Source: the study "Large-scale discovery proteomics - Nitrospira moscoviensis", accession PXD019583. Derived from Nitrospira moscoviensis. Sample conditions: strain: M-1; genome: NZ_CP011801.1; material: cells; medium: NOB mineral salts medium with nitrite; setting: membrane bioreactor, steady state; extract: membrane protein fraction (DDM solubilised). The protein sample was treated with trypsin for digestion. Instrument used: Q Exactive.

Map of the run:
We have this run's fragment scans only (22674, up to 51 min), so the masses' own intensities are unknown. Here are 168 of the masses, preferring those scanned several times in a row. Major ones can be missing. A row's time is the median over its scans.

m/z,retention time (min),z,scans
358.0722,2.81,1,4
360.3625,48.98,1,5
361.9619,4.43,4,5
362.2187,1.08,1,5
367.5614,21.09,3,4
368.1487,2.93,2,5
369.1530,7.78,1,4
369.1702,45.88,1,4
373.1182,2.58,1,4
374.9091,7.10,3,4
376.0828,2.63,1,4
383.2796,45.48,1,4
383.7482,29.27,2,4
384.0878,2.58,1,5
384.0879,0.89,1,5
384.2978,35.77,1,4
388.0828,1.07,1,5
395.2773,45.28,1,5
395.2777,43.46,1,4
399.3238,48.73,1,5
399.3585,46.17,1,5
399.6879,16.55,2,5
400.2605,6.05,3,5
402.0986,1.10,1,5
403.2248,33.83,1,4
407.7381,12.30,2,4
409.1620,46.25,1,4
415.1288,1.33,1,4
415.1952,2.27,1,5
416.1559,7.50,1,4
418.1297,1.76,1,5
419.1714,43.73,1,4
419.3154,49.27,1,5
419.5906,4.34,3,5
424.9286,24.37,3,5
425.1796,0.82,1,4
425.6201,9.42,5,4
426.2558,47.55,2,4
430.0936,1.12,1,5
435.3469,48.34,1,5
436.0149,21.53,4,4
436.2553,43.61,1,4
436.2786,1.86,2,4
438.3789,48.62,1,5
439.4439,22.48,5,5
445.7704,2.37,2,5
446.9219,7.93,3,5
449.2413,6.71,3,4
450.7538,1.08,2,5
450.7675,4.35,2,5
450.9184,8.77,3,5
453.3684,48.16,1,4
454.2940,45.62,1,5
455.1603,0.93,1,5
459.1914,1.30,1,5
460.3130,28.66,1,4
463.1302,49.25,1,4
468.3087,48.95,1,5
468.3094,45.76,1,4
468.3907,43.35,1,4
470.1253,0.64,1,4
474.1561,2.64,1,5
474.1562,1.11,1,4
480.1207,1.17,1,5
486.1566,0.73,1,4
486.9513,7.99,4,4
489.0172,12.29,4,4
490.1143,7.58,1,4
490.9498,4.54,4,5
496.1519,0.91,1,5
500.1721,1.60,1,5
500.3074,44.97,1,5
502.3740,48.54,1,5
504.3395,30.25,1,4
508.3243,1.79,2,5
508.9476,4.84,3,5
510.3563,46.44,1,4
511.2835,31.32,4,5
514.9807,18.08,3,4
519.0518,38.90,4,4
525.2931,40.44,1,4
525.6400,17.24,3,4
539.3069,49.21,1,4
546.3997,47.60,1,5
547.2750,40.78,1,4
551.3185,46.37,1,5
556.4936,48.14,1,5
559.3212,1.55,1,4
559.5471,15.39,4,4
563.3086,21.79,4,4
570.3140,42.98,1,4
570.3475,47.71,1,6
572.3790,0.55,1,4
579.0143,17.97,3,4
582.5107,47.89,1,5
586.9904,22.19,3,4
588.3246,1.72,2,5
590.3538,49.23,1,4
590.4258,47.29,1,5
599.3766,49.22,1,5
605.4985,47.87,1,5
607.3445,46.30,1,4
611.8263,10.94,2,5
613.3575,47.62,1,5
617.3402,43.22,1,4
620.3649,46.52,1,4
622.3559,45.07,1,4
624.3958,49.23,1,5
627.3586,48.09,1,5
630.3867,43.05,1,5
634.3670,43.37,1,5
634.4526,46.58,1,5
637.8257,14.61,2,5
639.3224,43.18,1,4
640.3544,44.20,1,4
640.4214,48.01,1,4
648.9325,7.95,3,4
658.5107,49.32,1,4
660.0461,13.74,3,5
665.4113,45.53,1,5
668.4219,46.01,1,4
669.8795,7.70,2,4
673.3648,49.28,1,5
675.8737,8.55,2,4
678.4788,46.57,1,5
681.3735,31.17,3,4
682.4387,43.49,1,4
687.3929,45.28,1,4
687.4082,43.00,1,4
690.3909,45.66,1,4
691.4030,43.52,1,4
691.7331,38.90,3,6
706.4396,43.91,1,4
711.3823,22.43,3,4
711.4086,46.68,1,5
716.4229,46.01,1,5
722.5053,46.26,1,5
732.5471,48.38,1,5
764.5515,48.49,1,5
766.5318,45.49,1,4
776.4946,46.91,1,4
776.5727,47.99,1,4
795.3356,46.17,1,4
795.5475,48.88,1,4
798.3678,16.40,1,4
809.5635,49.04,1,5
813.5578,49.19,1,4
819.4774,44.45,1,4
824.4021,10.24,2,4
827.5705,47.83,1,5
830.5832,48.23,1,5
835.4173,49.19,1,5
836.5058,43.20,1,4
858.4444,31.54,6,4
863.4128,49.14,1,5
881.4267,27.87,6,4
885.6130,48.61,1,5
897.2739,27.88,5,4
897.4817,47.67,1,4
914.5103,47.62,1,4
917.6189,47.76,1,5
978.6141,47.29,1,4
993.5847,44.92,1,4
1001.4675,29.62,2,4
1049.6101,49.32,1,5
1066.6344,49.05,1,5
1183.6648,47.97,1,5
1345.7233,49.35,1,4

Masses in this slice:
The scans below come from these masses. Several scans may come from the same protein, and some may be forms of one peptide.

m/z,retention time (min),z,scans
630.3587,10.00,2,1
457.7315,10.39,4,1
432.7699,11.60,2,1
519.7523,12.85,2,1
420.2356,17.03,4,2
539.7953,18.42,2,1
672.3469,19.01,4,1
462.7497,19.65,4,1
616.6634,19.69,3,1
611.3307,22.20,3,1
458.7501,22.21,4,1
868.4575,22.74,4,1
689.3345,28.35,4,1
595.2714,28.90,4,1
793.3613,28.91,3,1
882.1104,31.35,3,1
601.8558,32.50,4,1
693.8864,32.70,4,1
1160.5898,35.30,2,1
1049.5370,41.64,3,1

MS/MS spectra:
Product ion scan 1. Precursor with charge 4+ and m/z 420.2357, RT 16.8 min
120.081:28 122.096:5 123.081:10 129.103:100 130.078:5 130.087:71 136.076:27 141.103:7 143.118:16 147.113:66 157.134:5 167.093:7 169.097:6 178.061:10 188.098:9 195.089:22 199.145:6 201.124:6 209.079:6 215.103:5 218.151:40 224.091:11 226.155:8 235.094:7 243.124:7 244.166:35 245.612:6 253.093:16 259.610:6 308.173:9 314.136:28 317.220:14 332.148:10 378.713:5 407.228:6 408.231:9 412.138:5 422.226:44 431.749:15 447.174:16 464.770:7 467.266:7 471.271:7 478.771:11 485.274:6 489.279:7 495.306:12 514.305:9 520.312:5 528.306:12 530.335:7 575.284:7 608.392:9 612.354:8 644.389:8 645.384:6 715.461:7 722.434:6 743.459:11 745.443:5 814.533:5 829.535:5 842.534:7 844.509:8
ID: GHHDATGLRFGIVVAK (almost certain, 99%)
Assigned peaks: 129.103 (y1-H2O); 130.087 (y1-NH3); 147.113 (y1); 218.151 (y2); 120.081 (F immonium); 314.136 (b3-H2O); 195.089 (b2); 447.174 (b4); 317.220 (y3); 224.091 (b4^2); 332.148 (b3); 530.335 (y10^2); 575.284 (b11^2); 167.093 (a2); 201.124 (y2-NH3); 259.610 (b5^2)

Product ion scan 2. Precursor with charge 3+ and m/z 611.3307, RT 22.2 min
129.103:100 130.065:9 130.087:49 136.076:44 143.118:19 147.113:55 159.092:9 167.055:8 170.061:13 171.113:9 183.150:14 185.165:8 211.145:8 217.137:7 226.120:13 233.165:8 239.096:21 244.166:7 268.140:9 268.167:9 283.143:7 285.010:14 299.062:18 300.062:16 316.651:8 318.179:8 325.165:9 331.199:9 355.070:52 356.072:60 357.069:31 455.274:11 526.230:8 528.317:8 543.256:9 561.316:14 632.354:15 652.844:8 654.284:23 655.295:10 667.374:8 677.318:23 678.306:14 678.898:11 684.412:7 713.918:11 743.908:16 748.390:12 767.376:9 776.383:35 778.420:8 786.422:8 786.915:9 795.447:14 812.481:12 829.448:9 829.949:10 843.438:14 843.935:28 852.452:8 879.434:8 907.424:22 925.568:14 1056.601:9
ID: NGRWYVMIQRPLGNK (almost certain, 99%)
Assigned peaks: 129.103 (y1-H2O); 147.113 (y1); 130.087 (y1-NH3); 136.076 (Y immonium); 776.383 (b6); 843.935 (b14^2+i); 677.318 (b5); 907.424 (b7); 843.438 (b14^2); 795.447 (y7-NH3); 925.568 (y8); 748.390 (a6); 812.481 (y7); 1056.601 (y9); 159.092 (W immonium); 268.167 (int(PLG)); 652.844 (b10^2); 786.422 (b13^2); 879.434 (a7); 528.317 (y5); 318.179 (y3); 684.412 (y6)

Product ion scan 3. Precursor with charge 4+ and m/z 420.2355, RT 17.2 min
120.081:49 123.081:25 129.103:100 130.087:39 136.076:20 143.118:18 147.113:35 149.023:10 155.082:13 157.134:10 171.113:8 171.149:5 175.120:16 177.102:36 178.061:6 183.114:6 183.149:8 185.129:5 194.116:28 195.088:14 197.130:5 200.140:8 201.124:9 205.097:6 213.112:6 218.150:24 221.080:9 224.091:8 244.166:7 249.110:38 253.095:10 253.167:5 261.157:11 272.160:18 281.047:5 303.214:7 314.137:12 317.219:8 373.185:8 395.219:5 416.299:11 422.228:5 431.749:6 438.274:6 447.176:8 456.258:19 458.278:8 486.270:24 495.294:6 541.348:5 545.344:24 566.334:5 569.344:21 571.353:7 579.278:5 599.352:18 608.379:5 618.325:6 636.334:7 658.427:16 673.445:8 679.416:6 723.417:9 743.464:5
Same precursor as scan 1 and at about the same time. Shared peaks include that scan's b2, b4, b4^2, y1, y2 and y3.
ID: GHHDATGLRFGIVVAK (highly likely, 90%)
Assigned peaks: 129.103 (y1-H2O); 120.081 (F immonium); 130.087 (y1-NH3); 147.113 (y1); 218.150 (y2); 272.160 (int(TGL)); 195.088 (b2); 314.137 (b3-H2O); 201.124 (y2-NH3); 317.219 (y3); 447.176 (b4); 224.091 (b4^2); 200.140 (y2-H2O)

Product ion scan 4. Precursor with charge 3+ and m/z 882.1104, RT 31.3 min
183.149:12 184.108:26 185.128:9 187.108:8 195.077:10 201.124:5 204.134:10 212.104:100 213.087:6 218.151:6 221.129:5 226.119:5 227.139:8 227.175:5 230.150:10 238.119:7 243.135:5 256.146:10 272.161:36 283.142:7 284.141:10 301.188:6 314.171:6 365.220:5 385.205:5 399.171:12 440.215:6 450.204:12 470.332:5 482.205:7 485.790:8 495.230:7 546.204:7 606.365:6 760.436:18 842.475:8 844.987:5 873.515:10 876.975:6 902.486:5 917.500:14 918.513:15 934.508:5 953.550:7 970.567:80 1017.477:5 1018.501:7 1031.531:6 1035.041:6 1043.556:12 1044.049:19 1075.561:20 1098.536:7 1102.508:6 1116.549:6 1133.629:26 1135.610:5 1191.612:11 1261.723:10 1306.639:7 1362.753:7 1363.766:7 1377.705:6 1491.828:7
ID: [Gln->pyro-Glu]-QTAPNPWDM[Oxidation]IETKYPIGTRIEGK (highly likely, 90%)
Assigned peaks: 970.567 (y9); 272.161 (int(IGT)); 1133.629 (y10); 1075.561 (y18^2); 1044.049 (y18-CH4SO^2+i); 760.436 (y7); 1043.556 (y18-CH4SO^2); 204.134 (y2); 873.515 (y8); 195.077 (b2-H2O); 1261.723 (y11); 485.790 (y9^2); 187.108 (y2-NH3); 1363.766 (y12+i); 283.142 (int(APN)); 495.230 (b5); 1362.753 (y12); 1491.828 (y13); 953.550 (y9-NH3); 546.204 (int(PWDM[Oxidation])); 1018.501 (y17-NH3^2); 213.087 (b2)

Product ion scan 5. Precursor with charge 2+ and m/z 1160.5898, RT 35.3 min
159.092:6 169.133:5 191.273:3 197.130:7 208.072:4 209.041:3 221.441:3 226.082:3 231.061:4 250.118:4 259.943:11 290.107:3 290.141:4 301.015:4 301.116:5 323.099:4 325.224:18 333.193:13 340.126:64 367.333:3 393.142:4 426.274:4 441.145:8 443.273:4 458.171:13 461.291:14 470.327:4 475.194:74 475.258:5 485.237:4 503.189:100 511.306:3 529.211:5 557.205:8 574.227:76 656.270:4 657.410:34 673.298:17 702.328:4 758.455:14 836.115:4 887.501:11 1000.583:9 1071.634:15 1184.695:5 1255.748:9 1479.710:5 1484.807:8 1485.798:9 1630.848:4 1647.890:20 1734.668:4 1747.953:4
ID: [Gln->pyro-Glu]-QNNYAVYNDAIAIETPVKWK (almost certain, 99%)
Assigned peaks: 503.189 (b4); 574.227 (b5); 475.194 (a4); 340.126 (b3); 657.410 (y5); 1647.890 (y14); 325.224 (int(PVK)); 673.298 (b6); 1071.634 (y9); 461.291 (y3); 758.455 (y6); 333.193 (y2); 887.501 (y7); 1000.583 (y8); 1255.748 (y11); 1485.798 (y13+i); 1484.807 (y13); 557.205 (b5-NH3); 197.130 (int(PV)); 159.092 (W immonium); 1184.695 (y10); 169.133 (int(PV-CO)); 301.116 (int(NDA)); 1630.848 (y14-NH3); 208.072 (b2-H2O); 656.270 (b6-NH3); 426.274 (int(TPVK)); 323.099 (b3-NH3); 393.142 (int(YND)); 226.082 (b2); 511.306 (int(PVKW))

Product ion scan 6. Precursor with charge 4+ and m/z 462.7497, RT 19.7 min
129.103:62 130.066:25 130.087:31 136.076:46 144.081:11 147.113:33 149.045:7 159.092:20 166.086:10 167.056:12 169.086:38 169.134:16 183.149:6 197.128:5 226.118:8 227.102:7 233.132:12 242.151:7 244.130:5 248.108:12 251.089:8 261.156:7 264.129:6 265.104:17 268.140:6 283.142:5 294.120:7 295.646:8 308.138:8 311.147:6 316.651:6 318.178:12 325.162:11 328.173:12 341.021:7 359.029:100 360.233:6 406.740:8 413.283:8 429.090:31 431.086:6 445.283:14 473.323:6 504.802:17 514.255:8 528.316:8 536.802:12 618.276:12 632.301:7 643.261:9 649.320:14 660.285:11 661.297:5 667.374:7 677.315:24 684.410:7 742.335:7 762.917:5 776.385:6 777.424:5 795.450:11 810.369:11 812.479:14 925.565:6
Compared with scan 2, the neutral mass is about 16.00 Da heavier. Recurring here: scan 2's b5, b6, y1, y3, y5, y6, y7 and y8.
ID: NGRWYVM[Oxidation]IQRPLGNK (almost certain, 99%)
Assigned peaks: 129.103 (y1-H2O); 136.076 (Y immonium); 147.113 (y1); 130.087 (y1-NH3); 677.315 (b5); 159.092 (W immonium); 504.802 (y9-CH4SO^2); 812.479 (y7); 649.320 (a5); 536.802 (y9^2); 318.178 (y3); 328.173 (b3); 660.285 (b5-NH3); 795.450 (y7-NH3); 514.255 (b4); 528.316 (y5); 406.740 (y7^2); 261.156 (y2); 684.410 (y6); 311.147 (b3-NH3); 776.385 (b6); 925.565 (y8); 244.130 (y2-NH3)

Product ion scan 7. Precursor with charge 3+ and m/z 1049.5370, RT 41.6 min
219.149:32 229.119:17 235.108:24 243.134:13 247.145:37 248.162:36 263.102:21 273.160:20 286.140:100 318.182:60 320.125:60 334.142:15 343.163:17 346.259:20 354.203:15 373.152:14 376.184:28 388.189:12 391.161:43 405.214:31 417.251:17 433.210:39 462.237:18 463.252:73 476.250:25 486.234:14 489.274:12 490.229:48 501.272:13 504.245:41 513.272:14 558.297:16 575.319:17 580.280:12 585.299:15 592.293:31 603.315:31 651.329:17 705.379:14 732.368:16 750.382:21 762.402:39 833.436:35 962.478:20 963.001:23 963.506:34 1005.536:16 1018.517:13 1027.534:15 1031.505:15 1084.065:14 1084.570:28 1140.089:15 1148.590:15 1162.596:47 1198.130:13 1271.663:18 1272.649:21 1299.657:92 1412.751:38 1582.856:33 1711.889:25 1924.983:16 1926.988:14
ID: VADFGIFVELEGGVEGLIHISEAGLESQTK picked at isotope +2 (highly likely, 90%)
Assigned peaks: 286.140 (b3); 1299.657 (y12); 463.252 (y4); 320.125 (int(DFG)); 318.182 (int(FGI)); 490.229 (b5); 1162.596 (y11); 391.161 (int(ADFG)); 762.402 (y7); 433.210 (b4); 1412.751 (y13); 247.145 (int(FV)); 248.162 (y2); 833.436 (y8); 963.506 (y19^2+i); 1582.856 (y15); 219.149 (int(FV-CO)); 405.214 (a4); 603.315 (b6); 592.293 (y5); 1084.570 (y21^2+i); 1711.889 (y16); 235.108 (int(DF-CO)); 963.001 (y19^2); 263.102 (int(DF)); 750.382 (b7); 962.478 (y9); 1271.663 (y24^2); 462.237 (a5); 575.319 (a6); 229.119 (int(VE)); 343.163 (int(EGGV)); 417.251 (int(GIFV)); 732.368 (b7-H2O); 1924.983 (y19); 334.142 (int(ADF)); 1027.534 (y20^2); 1148.590 (y22^2); 1031.505 (y10-H2O); 585.299 (b6-H2O); 1140.089 (y22-NH3^2); 705.379 (y6); 1084.065 (y21^2); 243.134 (int(EL)); 1198.130 (y23^2); 1018.517 (y20-H2O^2); 489.274 (int(IFVE))

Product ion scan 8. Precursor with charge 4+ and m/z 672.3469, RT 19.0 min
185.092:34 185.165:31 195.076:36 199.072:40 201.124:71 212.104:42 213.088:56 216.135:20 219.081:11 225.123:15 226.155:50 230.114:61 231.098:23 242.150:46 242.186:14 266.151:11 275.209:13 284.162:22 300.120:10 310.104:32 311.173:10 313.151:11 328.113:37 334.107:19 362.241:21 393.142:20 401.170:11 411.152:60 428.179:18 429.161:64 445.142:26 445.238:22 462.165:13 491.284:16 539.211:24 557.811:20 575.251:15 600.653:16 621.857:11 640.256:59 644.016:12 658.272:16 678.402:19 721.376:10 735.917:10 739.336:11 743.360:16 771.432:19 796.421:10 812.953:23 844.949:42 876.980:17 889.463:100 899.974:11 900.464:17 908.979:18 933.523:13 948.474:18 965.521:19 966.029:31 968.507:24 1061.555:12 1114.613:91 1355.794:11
ID: [Gln->pyro-Glu]-QSETQTVLQM[Oxidation]ADLKPKPATEESKK (almost certain, 99%)
Assigned peaks: 889.463 (y8); 1114.613 (y10); 201.124 (int(TV)); 429.161 (b4); 230.114 (int(TQ)); 411.152 (b4-H2O); 640.256 (b6-H2O); 213.088 (int(ET-H2O)); 226.155 (int(KP)); 242.150 (int(LQ)); 212.104 (int(TQ-H2O)); 844.949 (y15^2); 199.072 (b2); 328.113 (b3); 310.104 (b3-H2O); 966.029 (y17^2+i); 539.211 (b5-H2O); 812.953 (y15-CH4SO^2); 231.098 (int(ET)); 445.238 (y8^2); 362.241 (y3); 557.811 (y10^2); 216.135 (int(SK)); 334.107 (int(M[Oxidation]AD)); 771.432 (y14^2); 678.402 (y12^2); 965.521 (y17^2); 908.979 (y16^2); 876.980 (y16-CH4SO^2); 900.464 (y16-NH3^2); 491.284 (y4); 658.272 (b6); 242.186 (int(LK)); 933.523 (y17-CH4SO^2); 275.209 (y2); 462.165 (int(QM[Oxidation]AD)); 644.016 (y17^3); 401.170 (a4); 621.857 (y11^2); 219.081 (int(M[Oxidation]A)); 899.974 (y16-H2O^2); 1355.794 (y12); 721.376 (y6); 735.917 (y13^2); 300.120 (a3)

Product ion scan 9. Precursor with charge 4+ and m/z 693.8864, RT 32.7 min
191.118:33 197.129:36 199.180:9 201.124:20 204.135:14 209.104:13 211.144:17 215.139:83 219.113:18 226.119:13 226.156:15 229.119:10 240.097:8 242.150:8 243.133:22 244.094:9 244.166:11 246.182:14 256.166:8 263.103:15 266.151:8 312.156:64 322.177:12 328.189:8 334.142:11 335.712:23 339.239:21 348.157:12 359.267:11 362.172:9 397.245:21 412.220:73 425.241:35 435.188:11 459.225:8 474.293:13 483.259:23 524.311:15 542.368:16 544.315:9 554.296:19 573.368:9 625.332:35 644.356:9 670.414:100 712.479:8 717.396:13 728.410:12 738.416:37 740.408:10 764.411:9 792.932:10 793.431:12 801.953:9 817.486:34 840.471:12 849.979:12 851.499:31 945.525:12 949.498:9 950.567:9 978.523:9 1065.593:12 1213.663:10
ID: ELPAPIKPRYLFGTNEQFPVDIVK picked at isotope +1 (about even, 50%); or ELPAPIKPRYLFGTN[Deamidated]EQFPVDIVK (less likely, 35%)
The extra dalton could be deamidation or an isotope peak.
Assigned peaks for the first candidate: 670.414 (y6); 215.139 (a2); 312.156 (int(PVD)); 425.241 (int(PVDI)); 817.486 (y7); 335.712 (y6^2); 243.133 (b2); 339.239 (int(PIK)); 524.311 (int(PVDIV)); 246.182 (y2); 474.293 (y4); 840.471 (b15-H2O^2); 322.177 (b3-H2O); 359.267 (y3); 573.368 (y5); 459.225 (int(FPVD)); 266.151 (int(PAP)); 328.189 (int(VDI))

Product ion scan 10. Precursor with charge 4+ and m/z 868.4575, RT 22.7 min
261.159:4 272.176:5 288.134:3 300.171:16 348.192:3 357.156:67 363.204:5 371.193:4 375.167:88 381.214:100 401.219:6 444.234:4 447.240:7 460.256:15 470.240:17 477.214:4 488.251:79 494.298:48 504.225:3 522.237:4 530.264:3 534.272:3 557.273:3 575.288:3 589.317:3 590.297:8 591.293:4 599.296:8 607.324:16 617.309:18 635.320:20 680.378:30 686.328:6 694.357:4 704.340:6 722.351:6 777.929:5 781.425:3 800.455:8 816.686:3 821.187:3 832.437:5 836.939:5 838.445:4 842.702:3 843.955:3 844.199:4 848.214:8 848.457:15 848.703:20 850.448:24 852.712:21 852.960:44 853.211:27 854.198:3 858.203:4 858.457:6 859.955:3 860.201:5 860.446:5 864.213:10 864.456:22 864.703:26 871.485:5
ID: unidentified

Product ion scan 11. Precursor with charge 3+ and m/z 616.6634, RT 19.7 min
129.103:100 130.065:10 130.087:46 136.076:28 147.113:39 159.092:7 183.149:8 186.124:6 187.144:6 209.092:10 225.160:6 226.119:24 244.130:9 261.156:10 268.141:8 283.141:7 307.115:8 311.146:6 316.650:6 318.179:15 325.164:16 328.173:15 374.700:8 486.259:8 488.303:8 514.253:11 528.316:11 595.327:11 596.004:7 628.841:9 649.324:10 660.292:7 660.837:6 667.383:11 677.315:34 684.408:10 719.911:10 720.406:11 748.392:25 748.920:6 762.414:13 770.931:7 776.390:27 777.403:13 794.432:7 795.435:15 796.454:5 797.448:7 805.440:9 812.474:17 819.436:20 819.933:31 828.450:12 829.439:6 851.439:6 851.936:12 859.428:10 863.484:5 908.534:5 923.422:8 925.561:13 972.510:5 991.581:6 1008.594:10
The same neutral mass as scan 6, at another charge and at about the same time. Shared peaks include that scan's b5, b6, y1, y2, y3, y5, y7 and y8.
ID: NGRWYVM[Oxidation]IQRPLGNK (almost certain, 99%)
Assigned peaks: 129.103 (y1-H2O); 130.087 (y1-NH3); 147.113 (y1); 677.315 (b5); 136.076 (Y immonium); 776.390 (b6); 748.392 (a6); 812.474 (y7); 318.179 (y3); 328.173 (b3); 925.561 (y8); 851.936 (b14^2+i); 595.327 (precursor-CH4SO^3); 514.253 (b4); 528.316 (y5); 649.324 (a5); 859.428 (b7-CH4SO); 261.156 (y2); 1008.594 (y9-CH4SO); 244.130 (y2-NH3); 486.259 (a4); 923.422 (b7); 159.092 (W immonium); 660.292 (b5-NH3); 851.439 (b14^2); 311.146 (b3-NH3); 660.837 (b10^2); 908.534 (y8-NH3); 972.510 (b8-CH4SO)

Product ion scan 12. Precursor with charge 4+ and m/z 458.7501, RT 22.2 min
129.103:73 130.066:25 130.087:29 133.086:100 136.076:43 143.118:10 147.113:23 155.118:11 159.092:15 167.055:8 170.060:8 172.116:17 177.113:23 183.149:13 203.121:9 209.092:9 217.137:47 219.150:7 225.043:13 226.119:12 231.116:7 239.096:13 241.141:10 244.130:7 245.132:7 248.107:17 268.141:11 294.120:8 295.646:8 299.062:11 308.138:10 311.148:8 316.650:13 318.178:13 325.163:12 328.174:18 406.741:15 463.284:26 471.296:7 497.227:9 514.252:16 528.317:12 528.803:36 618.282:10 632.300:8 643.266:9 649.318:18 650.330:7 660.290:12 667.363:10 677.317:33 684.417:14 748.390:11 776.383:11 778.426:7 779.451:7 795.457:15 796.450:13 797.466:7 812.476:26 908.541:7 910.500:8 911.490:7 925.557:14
Same neutral mass as scan 2, at another charge and at about the same time. The peaks in common include that scan's b5, b6, y1, y3, y5, y6, y7 and y8.
ID: NGRWYVMIQRPLGNK (almost certain, 99%)
Assigned peaks: 129.103 (y1-H2O); 136.076 (Y immonium); 528.803 (y9^2); 677.317 (b5); 130.087 (y1-NH3); 463.284 (y8^2); 812.476 (y7); 147.113 (y1); 649.318 (a5); 328.174 (b3); 514.252 (b4); 406.741 (y7^2); 159.092 (W immonium); 925.557 (y8); 684.417 (y6); 318.178 (y3); 528.317 (y5); 660.290 (b5-NH3); 748.390 (a6); 776.383 (b6); 497.227 (b4-NH3); 311.148 (b3-NH3); 244.130 (y2-NH3); 908.541 (y8-NH3)

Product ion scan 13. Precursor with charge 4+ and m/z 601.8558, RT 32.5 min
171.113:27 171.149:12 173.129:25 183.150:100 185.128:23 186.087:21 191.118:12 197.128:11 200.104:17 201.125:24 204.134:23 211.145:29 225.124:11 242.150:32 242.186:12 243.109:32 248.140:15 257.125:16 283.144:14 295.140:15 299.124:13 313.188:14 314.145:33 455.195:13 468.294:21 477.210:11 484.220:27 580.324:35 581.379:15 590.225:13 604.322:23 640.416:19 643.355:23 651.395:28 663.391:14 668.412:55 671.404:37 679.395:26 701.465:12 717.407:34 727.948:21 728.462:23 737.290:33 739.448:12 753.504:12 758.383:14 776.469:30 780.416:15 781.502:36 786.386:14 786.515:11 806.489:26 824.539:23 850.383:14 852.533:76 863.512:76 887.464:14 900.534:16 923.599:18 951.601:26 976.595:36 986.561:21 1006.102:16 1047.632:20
ID: ELRLGVLAVYGGQAIGPQLHALK picked at isotope +1 (highly likely, 90%)
Assigned peaks: 852.533 (b8); 863.512 (y8); 668.412 (b6); 781.502 (b7); 976.595 (y9); 314.145 (int(GGQA)); 242.150 (int(AIG)); 243.109 (int(GGQ)); 951.601 (b9); 806.489 (y7); 824.539 (a8); 468.294 (y4); 1047.632 (y10); 640.416 (a6); 257.125 (int(GQA)); 581.379 (y5); 313.188 (int(QAI)); 191.118 (b3-H2O^2); 242.186 (y2-H2O); 753.504 (a7); 225.124 (b2-H2O)

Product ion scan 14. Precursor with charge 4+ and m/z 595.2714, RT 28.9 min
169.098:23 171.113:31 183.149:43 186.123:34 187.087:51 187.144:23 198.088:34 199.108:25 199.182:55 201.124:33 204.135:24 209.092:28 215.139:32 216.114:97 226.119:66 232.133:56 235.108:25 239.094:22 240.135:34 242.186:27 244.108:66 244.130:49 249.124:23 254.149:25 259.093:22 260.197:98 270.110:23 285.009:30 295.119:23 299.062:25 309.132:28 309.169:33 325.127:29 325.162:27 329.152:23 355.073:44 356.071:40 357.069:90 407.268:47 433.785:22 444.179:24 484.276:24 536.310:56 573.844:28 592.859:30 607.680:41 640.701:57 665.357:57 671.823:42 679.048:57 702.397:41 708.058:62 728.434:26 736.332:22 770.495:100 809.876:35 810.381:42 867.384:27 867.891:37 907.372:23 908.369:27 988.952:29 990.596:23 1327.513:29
ID: GTGWDKDFEERDNYEEFLK (almost certain, 99%)
Assigned peaks: 260.197 (y2); 665.357 (y5); 536.310 (y4); 407.268 (y3); 810.381 (y12^2+i); 671.823 (y10^2); 867.891 (y13^2+i); 809.876 (y12^2); 198.088 (b3-H2O); 988.952 (y15^2); 867.384 (y13^2); 242.186 (y2-H2O); 204.135 (y3^2); 736.332 (y11^2)

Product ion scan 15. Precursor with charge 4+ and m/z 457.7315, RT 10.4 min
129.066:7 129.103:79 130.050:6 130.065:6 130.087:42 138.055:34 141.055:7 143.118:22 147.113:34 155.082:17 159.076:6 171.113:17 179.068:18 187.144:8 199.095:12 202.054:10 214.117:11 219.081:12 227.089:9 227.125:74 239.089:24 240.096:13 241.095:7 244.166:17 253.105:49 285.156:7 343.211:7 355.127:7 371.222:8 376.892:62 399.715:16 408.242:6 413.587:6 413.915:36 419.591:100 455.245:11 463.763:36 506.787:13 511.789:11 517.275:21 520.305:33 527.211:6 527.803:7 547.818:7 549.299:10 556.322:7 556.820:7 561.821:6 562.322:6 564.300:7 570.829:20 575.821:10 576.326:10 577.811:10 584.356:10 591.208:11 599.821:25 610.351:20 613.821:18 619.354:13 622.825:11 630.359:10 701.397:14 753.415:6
ID: AM[Oxidation]EQDPTIGERPSRPK (almost certain, 99%)
Assigned peaks: 129.103 (y1-H2O); 130.087 (y1-NH3); 463.763 (y8^2); 147.113 (y1); 520.305 (y9^2); 610.351 (y11-H2O^2); 570.829 (y10^2); 244.166 (y2); 155.082 (b2-CH4SO); 619.354 (y11^2); 219.081 (b2); 455.245 (y8-NH3^2); 591.208 (b5); 511.789 (y9-NH3^2); 584.356 (y5); 562.322 (y10-H2O^2+i); 527.211 (b5-CH4SO); 561.821 (y10-H2O^2)

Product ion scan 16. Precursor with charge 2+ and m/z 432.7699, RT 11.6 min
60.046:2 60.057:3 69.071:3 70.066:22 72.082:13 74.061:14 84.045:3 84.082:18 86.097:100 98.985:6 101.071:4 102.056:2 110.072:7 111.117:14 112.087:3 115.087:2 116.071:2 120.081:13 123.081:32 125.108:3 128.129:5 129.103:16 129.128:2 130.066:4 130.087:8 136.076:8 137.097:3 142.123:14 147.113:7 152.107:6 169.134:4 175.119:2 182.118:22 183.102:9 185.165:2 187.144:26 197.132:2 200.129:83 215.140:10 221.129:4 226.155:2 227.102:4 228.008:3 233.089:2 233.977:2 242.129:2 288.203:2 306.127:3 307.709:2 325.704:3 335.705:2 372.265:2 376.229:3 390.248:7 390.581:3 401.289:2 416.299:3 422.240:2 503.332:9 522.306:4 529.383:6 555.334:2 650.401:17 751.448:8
ID: TLFISRK (about even, 40%)
Assigned peaks: 86.097 (L/I immonium); 187.144 (a2); 84.082 (K-NH3 immonium); 650.401 (y5); 129.103 (y1-H2O); 74.061 (a1); 120.081 (F immonium); 215.140 (b2); 503.332 (y4); 130.087 (y1-NH3); 147.113 (y1); 390.248 (y3); 112.087 (R-NH3 immonium); 325.704 (y5^2); 60.046 (S immonium)

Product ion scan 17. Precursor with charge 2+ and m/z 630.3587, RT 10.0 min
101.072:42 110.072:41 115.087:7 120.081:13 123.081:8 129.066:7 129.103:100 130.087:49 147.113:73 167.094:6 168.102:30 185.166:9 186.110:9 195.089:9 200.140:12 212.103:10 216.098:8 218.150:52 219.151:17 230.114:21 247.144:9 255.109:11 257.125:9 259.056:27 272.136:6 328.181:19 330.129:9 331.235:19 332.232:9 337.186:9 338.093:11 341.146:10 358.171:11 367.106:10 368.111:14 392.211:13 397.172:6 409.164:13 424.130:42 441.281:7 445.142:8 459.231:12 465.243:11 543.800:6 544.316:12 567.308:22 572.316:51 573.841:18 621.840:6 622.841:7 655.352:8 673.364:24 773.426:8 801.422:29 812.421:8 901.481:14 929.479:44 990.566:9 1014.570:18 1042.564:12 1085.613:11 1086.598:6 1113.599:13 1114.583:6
ID: RGGSTITQQLAK (almost certain, 99%)
Assigned peaks: 129.103 (y1-H2O); 147.113 (y1); 218.150 (y2); 572.316 (b6); 130.087 (y1-NH3); 929.479 (b9); 101.072 (Q immonium); 801.422 (b8); 673.364 (b7); 230.114 (int(TQ)); 328.181 (b7-H2O^2); 331.235 (y3); 1014.570 (a10); 219.151 (y2+i); 901.481 (a9); 1113.599 (b11); 392.211 (b8-H2O^2); 200.140 (y2-H2O); 1042.564 (b10); 459.231 (b5); 465.243 (b9^2); 1085.613 (a11); 358.171 (int(TQQ)); 212.103 (int(TQ-H2O)); 257.125 (int(QQ)); 337.186 (b7^2); 773.426 (a8); 655.352 (b7-H2O); 441.281 (y4-H2O); 621.840 (precursor-NH3^2)

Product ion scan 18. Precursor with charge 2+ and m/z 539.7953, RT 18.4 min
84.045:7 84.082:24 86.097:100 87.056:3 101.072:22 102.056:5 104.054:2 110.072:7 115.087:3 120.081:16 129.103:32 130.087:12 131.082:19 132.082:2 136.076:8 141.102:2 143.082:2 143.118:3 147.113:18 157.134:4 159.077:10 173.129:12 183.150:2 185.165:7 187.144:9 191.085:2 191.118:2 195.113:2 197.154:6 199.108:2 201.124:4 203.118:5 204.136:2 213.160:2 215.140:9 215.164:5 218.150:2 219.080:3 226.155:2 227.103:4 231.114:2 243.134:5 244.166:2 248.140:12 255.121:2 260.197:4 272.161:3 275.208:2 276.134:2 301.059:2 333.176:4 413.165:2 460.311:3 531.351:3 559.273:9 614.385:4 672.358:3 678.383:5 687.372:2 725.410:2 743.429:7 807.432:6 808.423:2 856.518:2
ID: SAIEM[Oxidation]ASLLK (almost certain, 99%)
Assigned peaks: 86.097 (L/I immonium); 129.103 (y1-H2O); 84.082 (K-NH3 immonium); 131.082 (a2); 147.113 (y1); 130.087 (y1-NH3); 159.077 (b2); 743.429 (y7-CH4SO); 84.045 (E-H2O immonium); 807.432 (y7); 678.383 (y6); 102.056 (E immonium); 614.385 (y6-CH4SO); 260.197 (y2); 531.351 (y5); 460.311 (y4); 272.161 (b3); 856.518 (y8-CH4SO); 104.054 (M immonium); 244.166 (a3)

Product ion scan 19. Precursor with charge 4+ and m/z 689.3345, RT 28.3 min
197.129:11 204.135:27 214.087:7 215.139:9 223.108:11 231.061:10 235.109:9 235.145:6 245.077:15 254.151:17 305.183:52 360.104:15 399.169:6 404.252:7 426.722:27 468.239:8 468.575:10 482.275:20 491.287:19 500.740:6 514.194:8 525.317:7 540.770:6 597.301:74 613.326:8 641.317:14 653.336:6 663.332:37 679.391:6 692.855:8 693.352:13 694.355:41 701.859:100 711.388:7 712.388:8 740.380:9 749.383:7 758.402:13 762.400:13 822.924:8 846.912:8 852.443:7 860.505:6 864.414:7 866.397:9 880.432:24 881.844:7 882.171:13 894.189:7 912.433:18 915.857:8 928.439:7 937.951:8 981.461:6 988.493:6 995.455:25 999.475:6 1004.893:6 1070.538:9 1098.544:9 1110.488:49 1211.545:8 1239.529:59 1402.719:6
ID: [Gln->pyro-Glu]-QLTRDPWDDEIPSRYHVGDSVTGK (almost certain, 99%)
Assigned peaks: 701.859 (y13^2); 597.301 (b5); 1239.529 (b10); 305.183 (y3); 1110.488 (b9); 694.355 (b6); 663.332 (y7); 204.135 (y2); 995.455 (b8); 880.432 (b7); 482.275 (b4); 491.287 (y5); 360.104 (int(DDE)); 245.077 (int(DE)); 641.317 (int(PSRYH)); 762.400 (y8); 693.352 (y13-NH3^2); 758.402 (y14^2); 197.129 (a2); 231.061 (int(DD)); 468.575 (y13^3+i); 215.139 (int(LT)); 468.239 (y13^3); 846.912 (b14^2); 514.194 (int(DPWD)); 937.951 (y17^2); 822.924 (y15^2); 1211.545 (a10); 692.855 (y13-H2O^2); 852.443 (a7); 928.439 (b15^2); 404.252 (y4); 399.169 (int(DPW)); 1402.719 (y13); 653.336 (y12^2)

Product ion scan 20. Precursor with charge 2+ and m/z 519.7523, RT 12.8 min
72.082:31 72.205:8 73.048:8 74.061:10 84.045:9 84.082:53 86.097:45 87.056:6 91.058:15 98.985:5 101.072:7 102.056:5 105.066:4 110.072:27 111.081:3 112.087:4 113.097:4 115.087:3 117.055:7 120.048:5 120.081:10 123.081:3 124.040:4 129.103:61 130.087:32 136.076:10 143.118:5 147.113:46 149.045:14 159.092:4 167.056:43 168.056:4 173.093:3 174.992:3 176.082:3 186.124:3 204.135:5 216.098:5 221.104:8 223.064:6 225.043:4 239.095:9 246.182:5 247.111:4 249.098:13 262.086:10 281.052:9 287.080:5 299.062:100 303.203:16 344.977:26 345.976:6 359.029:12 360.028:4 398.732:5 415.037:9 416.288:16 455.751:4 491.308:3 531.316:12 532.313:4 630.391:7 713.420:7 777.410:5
ID: GGM[Oxidation]M[Oxidation]VDIGVK (almost certain, 99%)
Assigned peaks: 129.103 (y1-H2O); 84.082 (K-NH3 immonium); 147.113 (y1); 86.097 (L/I immonium); 130.087 (y1-NH3); 72.082 (V immonium); 303.203 (y3); 416.288 (y4); 531.316 (y5); 262.086 (b3); 713.420 (y7-CH4SO); 87.056 (a2); 246.182 (y2)

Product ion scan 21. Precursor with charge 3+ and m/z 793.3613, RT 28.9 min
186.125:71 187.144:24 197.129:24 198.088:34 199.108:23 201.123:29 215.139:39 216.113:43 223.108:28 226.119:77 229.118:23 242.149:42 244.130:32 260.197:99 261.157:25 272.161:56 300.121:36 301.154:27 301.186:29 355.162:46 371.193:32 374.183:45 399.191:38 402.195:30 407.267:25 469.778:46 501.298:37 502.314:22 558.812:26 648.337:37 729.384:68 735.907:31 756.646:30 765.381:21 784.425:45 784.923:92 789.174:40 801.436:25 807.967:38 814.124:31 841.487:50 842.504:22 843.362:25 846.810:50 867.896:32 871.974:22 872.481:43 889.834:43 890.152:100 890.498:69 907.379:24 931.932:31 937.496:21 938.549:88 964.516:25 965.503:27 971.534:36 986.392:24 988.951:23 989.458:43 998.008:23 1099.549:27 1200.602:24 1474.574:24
Same neutral mass as scan 14, in a different charge state and at about the same time. Recurring here: scan 14's y2, y3 and y15^2.
ID: GTGWDKDFEERDNYEEFLK (about even, 60%)
Assigned peaks: 260.197 (y2); 989.458 (y15^2+i); 648.337 (y5-NH3); 198.088 (b3-H2O); 407.267 (y3); 986.392 (b16^2); 907.379 (b8); 988.951 (y15^2)

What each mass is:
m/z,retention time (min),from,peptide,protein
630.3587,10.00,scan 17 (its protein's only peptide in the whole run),RGGSTITQQLAK,mtgA (rests on one peptide)
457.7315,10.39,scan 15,AM[Oxidation]EQDPTIGERPSRPK,ribE
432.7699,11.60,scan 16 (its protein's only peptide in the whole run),TLFISRK (only a guess),"lacZ, if the peptide is right (rests on one peptide)"
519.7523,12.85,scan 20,GGM[Oxidation]M[Oxidation]VDIGVK,rpsA
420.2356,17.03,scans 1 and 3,GHHDATGLRFGIVVAK,ribE
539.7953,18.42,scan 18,SAIEM[Oxidation]ASLLK,ribE
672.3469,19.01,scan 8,[Gln->pyro-Glu]-QSETQTVLQM[Oxidation]ADLKPKPATEESKK,"Putative Nitrite oxidoreductase, cytochrome c containing membrane subunit (A0A0K2GHE3)"
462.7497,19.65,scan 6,NGRWYVM[Oxidation]IQRPLGNK,"Putative Nitrite oxidoreductase, cytochrome c containing membrane subunit (A0A0K2GHE3)"
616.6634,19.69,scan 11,NGRWYVM[Oxidation]IQRPLGNK,"Putative Nitrite oxidoreductase, cytochrome c containing membrane subunit (A0A0K2GHE3)"
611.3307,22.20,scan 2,NGRWYVMIQRPLGNK,"Putative Nitrite oxidoreductase, cytochrome c containing membrane subunit (A0A0K2GHE3)"
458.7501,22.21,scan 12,NGRWYVMIQRPLGNK,"Putative Nitrite oxidoreductase, cytochrome c containing membrane subunit (A0A0K2GHE3)"
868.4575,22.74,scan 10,not assigned,-
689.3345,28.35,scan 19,[Gln->pyro-Glu]-QLTRDPWDDEIPSRYHVGDSVTGK,rpsA
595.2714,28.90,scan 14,GTGWDKDFEERDNYEEFLK,"Putative Nitrite oxidoreductase, cytochrome c containing membrane subunit (A0A0K2GHE3)"
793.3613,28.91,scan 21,GTGWDKDFEERDNYEEFLK (uncertain),"Putative Nitrite oxidoreductase, cytochrome c containing membrane subunit (A0A0K2GHE3), if the peptide is right"
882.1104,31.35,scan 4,[Gln->pyro-Glu]-QTAPNPWDM[Oxidation]IETKYPIGTRIEGK,rpsA
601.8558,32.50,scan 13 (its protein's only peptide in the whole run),ELRLGVLAVYGGQAIGPQLHALK picked at isotope +1,deaD (rests on one peptide)
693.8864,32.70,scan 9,ELPAPIKPRYLFGTNEQFPVDIVK picked at isotope +1 (uncertain),"Putative Nitrite oxidoreductase, cytochrome c containing membrane subunit (A0A0K2GHE3)"
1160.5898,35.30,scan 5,[Gln->pyro-Glu]-QNNYAVYNDAIAIETPVKWK,"Putative Nitrite oxidoreductase, cytochrome c containing membrane subunit (A0A0K2GHE3)"
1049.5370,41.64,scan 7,VADFGIFVELEGGVEGLIHISEAGLESQTK picked at isotope +2,rpsA

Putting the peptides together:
- Scans 1, 3, 15 and 18: 3 peptides of 6,7-dimethyl-8-ribityllumazine synthase (ribE, A0A0K2G9T0). These scans cover residues 6-21, 142-151 and 155-170 of its 178 residues.
- Scans 2, 5, 6, 8, 9, 11, 12 and 14: 5 peptides of Putative Nitrite oxidoreductase, cytochrome c containing membrane subunit (NITMOv2_3640, A0A0K2GHE3). These scans cover residues 166-189, 412-455, 467-485 and 493-507 of its 591 residues. Scan 21 may belong here too.
- Scans 4, 7, 19 and 20: 4 peptides of Small ribosomal subunit protein bS1 (rpsA, A0A0K2G782). These scans cover residues 127-136, 356-378, 443-466 and 470-499 of its 569 residues.